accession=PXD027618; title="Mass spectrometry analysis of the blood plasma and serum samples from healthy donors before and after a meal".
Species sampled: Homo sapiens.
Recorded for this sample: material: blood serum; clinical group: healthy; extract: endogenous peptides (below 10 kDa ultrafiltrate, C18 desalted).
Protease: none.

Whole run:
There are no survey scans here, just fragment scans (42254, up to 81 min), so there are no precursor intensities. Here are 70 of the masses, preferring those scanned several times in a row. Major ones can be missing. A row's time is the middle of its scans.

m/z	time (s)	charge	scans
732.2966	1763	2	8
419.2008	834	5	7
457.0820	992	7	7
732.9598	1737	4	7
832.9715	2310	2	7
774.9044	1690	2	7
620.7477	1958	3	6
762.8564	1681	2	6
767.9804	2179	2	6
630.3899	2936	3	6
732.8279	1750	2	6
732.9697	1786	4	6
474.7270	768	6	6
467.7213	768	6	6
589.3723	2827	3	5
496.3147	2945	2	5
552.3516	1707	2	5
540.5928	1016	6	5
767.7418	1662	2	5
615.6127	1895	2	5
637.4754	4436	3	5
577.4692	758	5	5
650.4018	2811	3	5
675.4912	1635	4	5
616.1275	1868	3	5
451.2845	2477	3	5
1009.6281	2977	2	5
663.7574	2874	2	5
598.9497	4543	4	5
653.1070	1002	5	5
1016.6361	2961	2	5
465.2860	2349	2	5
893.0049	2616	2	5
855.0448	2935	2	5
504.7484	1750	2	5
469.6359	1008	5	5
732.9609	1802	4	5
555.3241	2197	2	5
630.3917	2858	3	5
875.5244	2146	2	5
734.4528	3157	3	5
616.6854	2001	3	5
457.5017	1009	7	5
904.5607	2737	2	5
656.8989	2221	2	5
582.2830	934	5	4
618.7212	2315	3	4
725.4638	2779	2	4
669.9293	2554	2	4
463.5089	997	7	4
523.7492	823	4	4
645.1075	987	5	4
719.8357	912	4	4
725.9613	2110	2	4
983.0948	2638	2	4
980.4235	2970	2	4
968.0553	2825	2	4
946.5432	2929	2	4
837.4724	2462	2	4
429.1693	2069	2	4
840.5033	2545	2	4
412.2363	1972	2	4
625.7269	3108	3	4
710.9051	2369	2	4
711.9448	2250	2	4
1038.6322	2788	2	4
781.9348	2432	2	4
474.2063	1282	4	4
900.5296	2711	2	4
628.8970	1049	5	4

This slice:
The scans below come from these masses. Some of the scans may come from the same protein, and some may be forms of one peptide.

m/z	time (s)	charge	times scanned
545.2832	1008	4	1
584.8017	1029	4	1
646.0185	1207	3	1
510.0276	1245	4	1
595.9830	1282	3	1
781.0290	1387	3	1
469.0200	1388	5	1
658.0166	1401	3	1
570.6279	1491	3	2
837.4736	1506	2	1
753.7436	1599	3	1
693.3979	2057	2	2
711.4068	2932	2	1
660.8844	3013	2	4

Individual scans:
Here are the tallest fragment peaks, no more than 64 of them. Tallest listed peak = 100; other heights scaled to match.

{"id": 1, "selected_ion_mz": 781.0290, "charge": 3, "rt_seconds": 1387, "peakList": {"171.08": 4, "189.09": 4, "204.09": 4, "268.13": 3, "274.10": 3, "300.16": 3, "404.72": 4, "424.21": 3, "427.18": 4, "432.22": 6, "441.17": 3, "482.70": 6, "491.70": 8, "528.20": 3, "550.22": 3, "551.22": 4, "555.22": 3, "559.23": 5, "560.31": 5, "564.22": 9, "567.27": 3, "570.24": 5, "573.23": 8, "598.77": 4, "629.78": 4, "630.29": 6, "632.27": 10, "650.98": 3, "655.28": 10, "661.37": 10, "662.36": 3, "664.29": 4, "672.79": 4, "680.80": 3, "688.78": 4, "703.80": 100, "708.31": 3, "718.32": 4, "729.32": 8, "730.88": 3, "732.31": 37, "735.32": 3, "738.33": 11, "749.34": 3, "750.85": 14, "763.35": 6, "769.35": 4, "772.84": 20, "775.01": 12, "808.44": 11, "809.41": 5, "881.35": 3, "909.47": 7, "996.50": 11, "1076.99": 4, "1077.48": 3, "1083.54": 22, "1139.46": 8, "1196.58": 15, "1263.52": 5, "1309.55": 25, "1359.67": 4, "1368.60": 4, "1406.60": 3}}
Interpretation: TSSDHTDHTYLSSTFTKGERA
Assignment confidence: 99%
Annotated peaks: 171.08 = b(2)-H2O, 189.09 = b(2), 404.72 = y(7) 2+, 432.22 = y(4), 441.17 = b(8) 2+, 482.70 = b(9)-H2O 2+, 491.70 = b(9) 2+, 528.20 = b(5), 560.31 = y(5), 564.22 = b(10)-H2O 2+, 573.23 = b(10) 2+, 629.78 = b(11) 2+, 630.29 = b(11) 2+ isotope, 661.37 = y(6), 664.29 = b(12)-H2O 2+, 730.88 = y(13) 2+, 775.01 = prec-H2O 3+, 808.44 = y(7), 881.35 = b(8), 909.47 = y(8), 996.50 = y(9), 1076.99 = y(19) 2+, 1083.54 = y(10), 1359.67 = y(12)

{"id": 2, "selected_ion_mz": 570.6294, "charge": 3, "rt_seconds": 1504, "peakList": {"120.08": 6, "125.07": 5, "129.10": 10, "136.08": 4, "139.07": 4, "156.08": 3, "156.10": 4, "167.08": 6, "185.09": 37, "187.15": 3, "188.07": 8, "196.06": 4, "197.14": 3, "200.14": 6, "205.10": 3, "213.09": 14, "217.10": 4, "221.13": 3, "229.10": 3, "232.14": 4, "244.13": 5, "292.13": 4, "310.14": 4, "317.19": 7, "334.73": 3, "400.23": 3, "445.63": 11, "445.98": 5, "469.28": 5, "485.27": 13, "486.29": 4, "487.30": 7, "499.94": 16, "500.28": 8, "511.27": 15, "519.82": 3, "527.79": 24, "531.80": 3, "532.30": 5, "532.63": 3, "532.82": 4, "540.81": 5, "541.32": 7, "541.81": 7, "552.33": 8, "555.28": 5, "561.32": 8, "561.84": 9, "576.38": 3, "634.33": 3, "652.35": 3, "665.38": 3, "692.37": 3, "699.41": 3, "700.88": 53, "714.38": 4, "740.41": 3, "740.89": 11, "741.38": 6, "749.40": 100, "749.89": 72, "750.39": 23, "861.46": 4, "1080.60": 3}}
Interpretation: DPPPSRQAGGLSRFPGA
Assignment confidence: 90%
Annotated peaks: 120.08 = imm(F), 185.09 = a(2), 213.09 = b(2), 244.13 = y(3), 292.13 = b(3)-H2O, 310.14 = b(3), 499.94 = y(15) 3+, 634.33 = y(6), 652.35 = y(13) 2+, 692.37 = y(14)-NH3 2+, 700.88 = y(14) 2+, 740.41 = y(15)-H2O 2+, 740.89 = y(15)-NH3 2+, 749.40 = y(15) 2+, 861.46 = y(9)

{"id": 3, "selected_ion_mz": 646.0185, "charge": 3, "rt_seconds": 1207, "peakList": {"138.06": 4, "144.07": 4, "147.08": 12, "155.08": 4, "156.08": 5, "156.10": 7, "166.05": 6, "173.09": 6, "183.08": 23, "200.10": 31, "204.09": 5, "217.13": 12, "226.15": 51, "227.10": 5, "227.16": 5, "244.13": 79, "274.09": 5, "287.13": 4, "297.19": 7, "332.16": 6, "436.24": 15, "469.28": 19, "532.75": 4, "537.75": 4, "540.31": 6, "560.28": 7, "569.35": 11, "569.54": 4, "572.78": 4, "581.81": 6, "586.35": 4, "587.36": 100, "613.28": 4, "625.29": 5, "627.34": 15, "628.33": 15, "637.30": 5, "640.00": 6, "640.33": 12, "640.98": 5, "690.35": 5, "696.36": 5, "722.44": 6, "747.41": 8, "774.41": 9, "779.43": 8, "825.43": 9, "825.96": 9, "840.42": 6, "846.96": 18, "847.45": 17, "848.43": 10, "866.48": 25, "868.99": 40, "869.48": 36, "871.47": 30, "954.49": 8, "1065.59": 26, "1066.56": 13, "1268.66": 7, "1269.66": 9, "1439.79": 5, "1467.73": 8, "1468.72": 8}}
Interpretation: AQSGPVRSGPKPFSAPKPQ
Assignment confidence: 99%
Annotated peaks: 147.08 = y(1), 155.08 = int GP, 183.08 = b(2)-NH3, 200.10 = b(2), 226.15 = int PK, 227.10 = y(2)-NH3, 244.13 = y(2), 287.13 = b(3), 297.19 = int APK, 436.24 = y(8) 2+, 469.28 = y(4), 540.31 = y(5), 627.34 = y(6), 640.33 = prec-NH3 3+, 690.35 = b(14)-NH3 2+, 774.41 = y(7), 840.42 = b(9), 846.96 = b(17) 2+, 868.99 = y(17) 2+, 871.47 = y(8), 1065.59 = b(11)

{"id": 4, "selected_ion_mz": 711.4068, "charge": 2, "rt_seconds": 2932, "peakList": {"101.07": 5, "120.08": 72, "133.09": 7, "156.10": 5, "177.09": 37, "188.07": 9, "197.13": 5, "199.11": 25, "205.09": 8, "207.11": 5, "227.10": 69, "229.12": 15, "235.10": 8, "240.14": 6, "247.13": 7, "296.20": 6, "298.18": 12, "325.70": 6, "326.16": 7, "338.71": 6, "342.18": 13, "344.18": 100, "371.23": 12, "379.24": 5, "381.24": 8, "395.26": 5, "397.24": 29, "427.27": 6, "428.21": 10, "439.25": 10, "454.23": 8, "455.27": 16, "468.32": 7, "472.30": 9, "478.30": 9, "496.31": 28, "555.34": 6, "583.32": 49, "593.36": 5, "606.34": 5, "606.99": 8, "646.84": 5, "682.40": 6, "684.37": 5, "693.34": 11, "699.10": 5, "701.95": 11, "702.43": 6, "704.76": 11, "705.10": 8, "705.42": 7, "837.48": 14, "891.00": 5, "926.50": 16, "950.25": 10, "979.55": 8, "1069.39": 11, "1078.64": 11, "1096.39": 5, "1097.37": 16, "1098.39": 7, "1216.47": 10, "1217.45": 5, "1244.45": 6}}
Interpretation: TPVVVPPFLQPEV
Assignment confidence: 99%
Annotated peaks: 101.07 = imm(Q), 120.08 = imm(F), 197.13 = int PV, 199.11 = b(2), 227.10 = int PE, 229.12 = y(2)-H2O, 247.13 = y(2), 296.20 = int PVV, 298.18 = b(3), 342.18 = int PPF, 344.18 = y(3), 379.24 = b(4)-H2O, 397.24 = b(4), 454.23 = y(4)-H2O, 468.32 = a(5), 478.30 = b(5)-H2O, 496.31 = b(5), 583.32 = int PPFLQ, 593.36 = b(6), 837.48 = b(8), 926.50 = y(8), 1078.64 = b(10)

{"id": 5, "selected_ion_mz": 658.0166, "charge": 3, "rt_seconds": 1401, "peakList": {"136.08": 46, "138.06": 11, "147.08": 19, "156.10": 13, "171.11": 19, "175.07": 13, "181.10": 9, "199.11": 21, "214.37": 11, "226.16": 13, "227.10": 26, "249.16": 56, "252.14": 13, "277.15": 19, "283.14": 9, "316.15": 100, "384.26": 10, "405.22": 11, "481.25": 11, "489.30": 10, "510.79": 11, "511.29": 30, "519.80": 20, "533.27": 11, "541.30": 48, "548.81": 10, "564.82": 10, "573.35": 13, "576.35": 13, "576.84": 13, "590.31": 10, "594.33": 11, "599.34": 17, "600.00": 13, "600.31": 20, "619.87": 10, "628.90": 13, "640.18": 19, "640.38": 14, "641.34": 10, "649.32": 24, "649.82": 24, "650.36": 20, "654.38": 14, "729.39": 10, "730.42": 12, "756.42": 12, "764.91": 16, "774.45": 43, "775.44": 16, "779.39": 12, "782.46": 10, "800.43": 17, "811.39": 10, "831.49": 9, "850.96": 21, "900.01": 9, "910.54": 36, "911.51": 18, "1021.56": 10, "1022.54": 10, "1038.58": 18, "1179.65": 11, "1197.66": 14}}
Interpretation: SSPTAAGTPNKETAGLKVGVS
Assignment confidence: 90%
Annotated peaks: 147.08 = a(2), 175.07 = b(2), 489.30 = y(5), 650.36 = y(13) 2+, 729.39 = y(15) 2+, 756.42 = y(16)-NH3 2+, 764.91 = y(16) 2+, 800.43 = y(17) 2+, 831.49 = y(9), 850.96 = y(18) 2+

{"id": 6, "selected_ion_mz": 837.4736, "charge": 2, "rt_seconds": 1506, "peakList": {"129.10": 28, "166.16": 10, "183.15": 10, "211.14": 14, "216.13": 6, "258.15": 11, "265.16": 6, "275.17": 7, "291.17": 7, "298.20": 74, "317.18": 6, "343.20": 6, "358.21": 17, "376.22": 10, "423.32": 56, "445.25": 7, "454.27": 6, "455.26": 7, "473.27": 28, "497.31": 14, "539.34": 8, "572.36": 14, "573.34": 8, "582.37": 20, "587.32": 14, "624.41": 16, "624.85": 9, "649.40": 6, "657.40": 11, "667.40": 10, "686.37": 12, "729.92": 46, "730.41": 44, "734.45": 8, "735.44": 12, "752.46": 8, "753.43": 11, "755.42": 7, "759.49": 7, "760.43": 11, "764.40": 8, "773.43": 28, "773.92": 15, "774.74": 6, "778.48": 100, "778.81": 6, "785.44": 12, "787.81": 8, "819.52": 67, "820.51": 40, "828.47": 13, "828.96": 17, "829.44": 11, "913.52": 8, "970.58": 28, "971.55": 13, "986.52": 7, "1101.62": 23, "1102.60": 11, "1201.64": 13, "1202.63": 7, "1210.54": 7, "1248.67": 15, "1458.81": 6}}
Interpretation: KSPLFMGKVVNPTQK
Assignment confidence: 99%
Annotated peaks: 129.10 = y(1)-H2O, 216.13 = b(2), 258.15 = y(2)-NH3, 275.17 = y(2), 358.21 = y(3)-H2O, 376.22 = y(3), 445.25 = b(8) 2+, 455.26 = y(4)-H2O, 473.27 = y(4), 573.34 = b(5), 587.32 = y(5), 624.85 = y(11) 2+, 686.37 = y(6), 729.92 = y(13) 2+, 755.42 = b(14)-H2O 2+, 773.43 = y(14) 2+, 785.44 = y(7), 828.47 = prec-H2O 2+, 828.96 = prec-NH3 2+, 970.58 = y(9), 971.55 = b(9)-NH3, 1101.62 = y(10), 1248.67 = y(11), 1458.81 = y(13)

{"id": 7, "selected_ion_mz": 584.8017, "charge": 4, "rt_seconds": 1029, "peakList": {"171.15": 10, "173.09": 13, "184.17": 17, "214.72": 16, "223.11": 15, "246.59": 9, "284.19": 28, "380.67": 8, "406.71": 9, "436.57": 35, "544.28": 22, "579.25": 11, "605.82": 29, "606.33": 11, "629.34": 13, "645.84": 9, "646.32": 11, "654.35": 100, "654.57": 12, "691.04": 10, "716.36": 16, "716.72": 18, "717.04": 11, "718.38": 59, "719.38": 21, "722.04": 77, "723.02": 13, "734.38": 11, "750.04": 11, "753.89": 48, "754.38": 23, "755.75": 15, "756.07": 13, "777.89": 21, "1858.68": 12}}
Interpretation: ATASRGASQAGAPQGRVPEARPNS
Assignment confidence: 90%
Annotated peaks: 173.09 = b(2), 406.71 = b(9)-H2O 2+, 436.57 = y(12) 3+, 544.28 = b(6), 605.82 = y(11) 2+, 645.84 = y(12)-NH3 2+, 654.35 = y(12) 2+, 718.38 = y(14) 2+, 722.04 = y(22) 3+, 734.38 = b(16) 2+, 753.89 = y(15) 2+

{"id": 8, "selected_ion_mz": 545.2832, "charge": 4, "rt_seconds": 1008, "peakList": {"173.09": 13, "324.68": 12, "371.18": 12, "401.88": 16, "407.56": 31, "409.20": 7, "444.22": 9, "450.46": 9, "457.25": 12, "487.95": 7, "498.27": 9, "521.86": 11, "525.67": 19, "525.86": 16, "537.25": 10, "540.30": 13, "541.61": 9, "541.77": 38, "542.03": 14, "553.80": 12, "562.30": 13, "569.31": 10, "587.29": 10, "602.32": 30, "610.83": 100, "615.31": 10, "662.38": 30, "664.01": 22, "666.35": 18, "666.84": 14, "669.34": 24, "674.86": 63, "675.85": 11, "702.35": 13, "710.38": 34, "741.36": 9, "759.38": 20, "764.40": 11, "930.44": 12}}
Interpretation: TASRGASQAGAPQGRVPEARPN
Assignment confidence: 90%
Annotated peaks: 173.09 = b(2), 371.18 = b(8)-H2O 2+, 407.56 = y(11) 3+, 444.22 = b(10) 2+, 457.25 = y(4), 498.27 = y(9) 2+, 553.80 = y(10)-NH3 2+, 562.30 = y(10) 2+, 602.32 = y(11)-NH3 2+, 610.83 = y(11) 2+, 666.35 = y(13)-NH3 2+, 669.34 = y(20) 3+, 674.86 = y(13) 2+, 710.38 = y(14) 2+, 741.36 = b(8)-H2O, 759.38 = b(8), 764.40 = y(7)-H2O

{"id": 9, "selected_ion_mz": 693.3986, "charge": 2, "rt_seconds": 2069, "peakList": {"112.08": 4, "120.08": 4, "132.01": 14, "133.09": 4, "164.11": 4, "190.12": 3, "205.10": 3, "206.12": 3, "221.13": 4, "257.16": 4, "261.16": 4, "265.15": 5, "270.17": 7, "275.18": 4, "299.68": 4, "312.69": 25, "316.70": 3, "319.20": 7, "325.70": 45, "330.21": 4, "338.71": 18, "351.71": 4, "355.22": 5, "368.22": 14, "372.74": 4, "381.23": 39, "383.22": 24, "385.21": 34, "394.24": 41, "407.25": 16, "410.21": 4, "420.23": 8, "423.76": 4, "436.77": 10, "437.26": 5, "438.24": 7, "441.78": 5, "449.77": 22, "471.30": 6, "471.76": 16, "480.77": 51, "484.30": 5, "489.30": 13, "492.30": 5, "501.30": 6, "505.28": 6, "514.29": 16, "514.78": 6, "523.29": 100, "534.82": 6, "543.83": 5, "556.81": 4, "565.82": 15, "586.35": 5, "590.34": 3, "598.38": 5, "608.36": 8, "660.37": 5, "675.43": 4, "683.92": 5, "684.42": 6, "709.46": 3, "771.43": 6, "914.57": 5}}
Interpretation: unidentified

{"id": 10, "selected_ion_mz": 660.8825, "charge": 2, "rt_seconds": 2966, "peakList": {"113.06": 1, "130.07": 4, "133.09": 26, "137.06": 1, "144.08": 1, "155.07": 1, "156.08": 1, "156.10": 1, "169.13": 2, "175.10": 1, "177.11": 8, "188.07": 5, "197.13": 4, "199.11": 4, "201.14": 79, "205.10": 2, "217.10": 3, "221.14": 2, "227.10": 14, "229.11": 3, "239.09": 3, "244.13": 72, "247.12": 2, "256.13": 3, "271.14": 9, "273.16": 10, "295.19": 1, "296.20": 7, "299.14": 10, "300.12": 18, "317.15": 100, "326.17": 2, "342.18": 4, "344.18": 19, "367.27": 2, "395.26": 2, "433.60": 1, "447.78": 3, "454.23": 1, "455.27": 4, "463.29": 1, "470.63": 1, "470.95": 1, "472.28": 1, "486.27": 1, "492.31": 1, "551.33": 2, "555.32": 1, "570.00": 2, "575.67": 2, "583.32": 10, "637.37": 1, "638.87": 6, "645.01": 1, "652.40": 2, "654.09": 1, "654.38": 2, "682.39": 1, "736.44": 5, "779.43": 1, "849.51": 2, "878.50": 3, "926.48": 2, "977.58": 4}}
Compared with scan 4, the neutral mass is about 101.05 Da lighter. Shared peaks include scan 4's y(3). Shifted by that mass: scan 4's b(3) to 197.13 (b(2) here), b(4) to 296.20 (b(3) here), b(5) to 395.26 (b(4) here), b(8) to 736.44 (b(7) here), b(10) to 977.58 (b(9) here).
Interpretation: PVVVPPFLQPEV
Assignment confidence: 90%
Annotated peaks: 169.13 = a(2), 197.13 = b(2), 296.20 = b(3), 326.17 = y(3)-H2O, 344.18 = y(3), 367.27 = a(4), 395.26 = b(4), 454.23 = y(4)-H2O, 736.44 = b(7), 977.58 = b(9)

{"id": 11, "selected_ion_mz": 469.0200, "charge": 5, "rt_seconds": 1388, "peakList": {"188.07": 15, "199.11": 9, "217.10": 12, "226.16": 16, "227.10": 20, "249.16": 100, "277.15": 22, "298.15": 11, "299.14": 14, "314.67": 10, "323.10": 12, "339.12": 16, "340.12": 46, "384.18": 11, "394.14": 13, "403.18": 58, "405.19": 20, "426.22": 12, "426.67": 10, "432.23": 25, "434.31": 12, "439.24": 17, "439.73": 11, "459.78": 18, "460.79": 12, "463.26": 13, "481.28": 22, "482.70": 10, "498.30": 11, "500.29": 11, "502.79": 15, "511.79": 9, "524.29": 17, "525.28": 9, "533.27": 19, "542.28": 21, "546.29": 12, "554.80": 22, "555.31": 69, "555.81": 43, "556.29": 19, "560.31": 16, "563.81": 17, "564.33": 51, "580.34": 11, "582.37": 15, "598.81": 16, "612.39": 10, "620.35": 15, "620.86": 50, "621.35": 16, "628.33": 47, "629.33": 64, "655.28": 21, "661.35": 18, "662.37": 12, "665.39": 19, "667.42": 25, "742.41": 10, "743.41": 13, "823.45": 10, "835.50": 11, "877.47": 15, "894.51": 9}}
The same neutral mass as scan 1, at another charge and at about the same time. Shared peaks include that scan's y(4), y(5) and y(6).
Interpretation: TSSDHTDHTYLSSTFTKGERA
Assignment confidence: 90%
Annotated peaks: 432.23 = y(4), 482.70 = b(9)-H2O 2+, 533.27 = y(14) 3+, 542.28 = y(10) 2+, 560.31 = y(5), 598.81 = y(11) 2+, 661.35 = y(6)

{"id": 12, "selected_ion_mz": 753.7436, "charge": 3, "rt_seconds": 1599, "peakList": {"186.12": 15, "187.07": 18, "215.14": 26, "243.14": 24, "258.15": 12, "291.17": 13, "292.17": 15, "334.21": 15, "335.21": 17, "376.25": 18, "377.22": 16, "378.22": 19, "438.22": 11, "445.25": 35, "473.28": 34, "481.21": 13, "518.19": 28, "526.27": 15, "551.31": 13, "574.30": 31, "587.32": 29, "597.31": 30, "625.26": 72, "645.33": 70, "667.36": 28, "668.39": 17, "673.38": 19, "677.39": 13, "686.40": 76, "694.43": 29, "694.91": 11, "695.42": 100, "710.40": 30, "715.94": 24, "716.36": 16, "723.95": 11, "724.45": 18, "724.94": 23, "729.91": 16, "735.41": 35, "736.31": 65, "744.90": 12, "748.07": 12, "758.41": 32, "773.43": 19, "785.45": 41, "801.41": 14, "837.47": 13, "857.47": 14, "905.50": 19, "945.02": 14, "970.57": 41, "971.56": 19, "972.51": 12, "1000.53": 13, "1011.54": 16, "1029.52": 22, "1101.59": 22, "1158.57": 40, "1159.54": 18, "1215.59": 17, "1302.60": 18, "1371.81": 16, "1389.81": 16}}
Relative to scan 6, the neutral mass is about 585.28 Da heavier. Shared peaks include scan 6's y(4), y(5), y(7), y(9), y(10), y(13) 2+ and y(14) 2+. Shifted by that mass: scan 6's b(2) to 801.41 (b(7) here).
Interpretation: IEQNTKSPLFMGKVVNPTQK
Assignment confidence: 99%
Annotated peaks: 215.14 = a(2), 243.14 = b(2), 258.15 = y(2)-NH3, 473.28 = y(4), 551.31 = y(10) 2+, 587.32 = y(5), 645.33 = b(11) 2+, 729.91 = y(13) 2+, 748.07 = prec-NH3 3+, 773.43 = y(14) 2+, 785.45 = y(7), 801.41 = b(7), 837.47 = y(15) 2+, 945.02 = y(17) 2+, 970.57 = y(9), 1000.53 = y(18)-NH3 2+, 1011.54 = b(9), 1101.59 = y(10)

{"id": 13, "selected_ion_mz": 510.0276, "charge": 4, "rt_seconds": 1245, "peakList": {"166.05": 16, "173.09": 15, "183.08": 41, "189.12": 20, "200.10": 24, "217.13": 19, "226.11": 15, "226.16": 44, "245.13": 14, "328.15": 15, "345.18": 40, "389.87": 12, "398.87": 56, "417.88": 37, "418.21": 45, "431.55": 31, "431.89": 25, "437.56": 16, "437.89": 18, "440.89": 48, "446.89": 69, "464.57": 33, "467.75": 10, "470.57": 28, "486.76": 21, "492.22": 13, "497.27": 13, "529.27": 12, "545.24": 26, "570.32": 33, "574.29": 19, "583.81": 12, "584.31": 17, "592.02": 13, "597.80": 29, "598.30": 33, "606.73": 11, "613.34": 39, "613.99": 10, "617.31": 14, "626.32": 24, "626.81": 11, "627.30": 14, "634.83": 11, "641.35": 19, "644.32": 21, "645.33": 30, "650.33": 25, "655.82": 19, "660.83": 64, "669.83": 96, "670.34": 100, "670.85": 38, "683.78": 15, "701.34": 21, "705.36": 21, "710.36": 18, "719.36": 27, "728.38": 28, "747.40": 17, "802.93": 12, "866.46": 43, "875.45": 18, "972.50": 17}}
Against scan 3, this peptide measures about 101.05 Da heavier. The peaks in common include scan 3's b(2). Moved by the same mass: that scan's y(2) to 345.18 (y(3) here), y(4) to 570.32 (y(5) here), y(5) to 641.35 (y(6) here), y(6) to 728.38 (y(7) here), y(7) to 875.45 (y(8) here).
Interpretation: AQSGPVRSGPKPFSAPKPQT
Assignment confidence: 90%
Annotated peaks: 183.08 = b(2)-NH3, 200.10 = b(2), 328.15 = y(3)-NH3, 345.18 = y(3), 486.76 = y(9) 2+, 570.32 = y(5), 584.31 = y(17) 3+, 613.34 = y(18) 3+, 641.35 = y(6), 728.38 = y(7), 875.45 = y(8), 972.50 = y(9)

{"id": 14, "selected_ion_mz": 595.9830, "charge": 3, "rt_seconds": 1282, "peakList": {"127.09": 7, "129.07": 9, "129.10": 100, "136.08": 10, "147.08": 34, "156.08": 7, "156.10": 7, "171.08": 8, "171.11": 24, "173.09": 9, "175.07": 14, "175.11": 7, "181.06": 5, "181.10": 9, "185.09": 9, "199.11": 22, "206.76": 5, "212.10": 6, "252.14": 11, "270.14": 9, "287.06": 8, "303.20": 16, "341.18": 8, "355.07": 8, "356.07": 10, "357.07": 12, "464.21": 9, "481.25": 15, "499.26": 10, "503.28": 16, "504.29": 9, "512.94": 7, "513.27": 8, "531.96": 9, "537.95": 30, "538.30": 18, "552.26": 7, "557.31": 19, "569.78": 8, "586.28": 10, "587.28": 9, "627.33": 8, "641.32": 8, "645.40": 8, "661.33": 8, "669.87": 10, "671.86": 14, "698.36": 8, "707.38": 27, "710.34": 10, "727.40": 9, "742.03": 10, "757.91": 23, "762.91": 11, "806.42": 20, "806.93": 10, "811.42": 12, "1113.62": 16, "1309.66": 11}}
Against scan 5, the neutral mass is about 186.10 Da lighter. The peaks in common include scan 5's b(2). Shifted by that mass, divided by the ion's charge: that scan's y(5) to 303.20 (y(3) here), y(9) to 645.40 (y(7) here), y(13) 2+ to 557.31 (y(11) 2+ here), y(16) 2+ to 671.86 (y(14) 2+ here), y(17) 2+ to 707.38 (y(15) 2+ here).
Interpretation: SSPTAAGTPNKETAGLKVG
Assignment confidence: 90%
Annotated peaks: 147.08 = a(2), 175.07 = b(2), 175.11 = y(2), 270.14 = int PTA, 303.20 = y(3), 341.18 = int PTAA, 557.31 = y(11) 2+, 641.32 = int PNKETA, 645.40 = y(7), 671.86 = y(14) 2+, 707.38 = y(15) 2+, 757.91 = y(16) 2+, 806.42 = b(17) 2+, 1113.62 = y(11)

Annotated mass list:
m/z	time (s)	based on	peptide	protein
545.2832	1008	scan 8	TASRGASQAGAPQGRVPEARPN	GSN
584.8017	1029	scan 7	ATASRGASQAGAPQGRVPEARPNS	GSN
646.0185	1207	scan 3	AQSGPVRSGPKPFSAPKPQ	CAP1
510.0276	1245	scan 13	AQSGPVRSGPKPFSAPKPQT	CAP1
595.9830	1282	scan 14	SSPTAAGTPNKETAGLKVG	CALD1
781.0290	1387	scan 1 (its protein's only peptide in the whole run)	TSSDHTDHTYLSSTFTKGERA	HEG1 (rests on one peptide)
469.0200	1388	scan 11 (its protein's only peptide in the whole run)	TSSDHTDHTYLSSTFTKGERA	HEG1 (rests on one peptide)
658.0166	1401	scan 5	SSPTAAGTPNKETAGLKVGVS	CALD1
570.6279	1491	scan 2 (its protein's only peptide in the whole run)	DPPPSRQAGGLSRFPGA	CHRDL1 (rests on one peptide)
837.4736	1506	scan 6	KSPLFMGKVVNPTQK	SERPINA1
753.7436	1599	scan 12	IEQNTKSPLFMGKVVNPTQK	SERPINA1
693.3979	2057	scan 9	unlabelled	-
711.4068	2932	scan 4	TPVVVPPFLQPEV	CSN2 of Bos taurus, a contaminant
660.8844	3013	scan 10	PVVVPPFLQPEV	CSN2 of Bos taurus, a contaminant

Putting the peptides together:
- Scans 3 and 13: 2 peptides of Adenylyl cyclase-associated protein 1 (CAP1, Q01518). These scans cover residues 288-307 of its 475 residues.
- Scans 4 and 10: 2 peptides of Beta-casein (CSN2, P02666, Bos taurus), a common contaminant. These scans cover residues 95-107 of its 224 residues.
- Scans 5 and 14: 2 peptides of Caldesmon (CALD1, Q05682). These scans cover residues 723-743 of its 793 residues.
- Scans 6 and 12: 2 peptides of Alpha-1-antitrypsin (SERPINA1, P01009). These scans cover residues 399-418 of its 418 residues.
- Scans 7 and 8: 2 peptides of Gelsolin (GSN, P06396). These scans cover residues 28-51 of its 782 residues.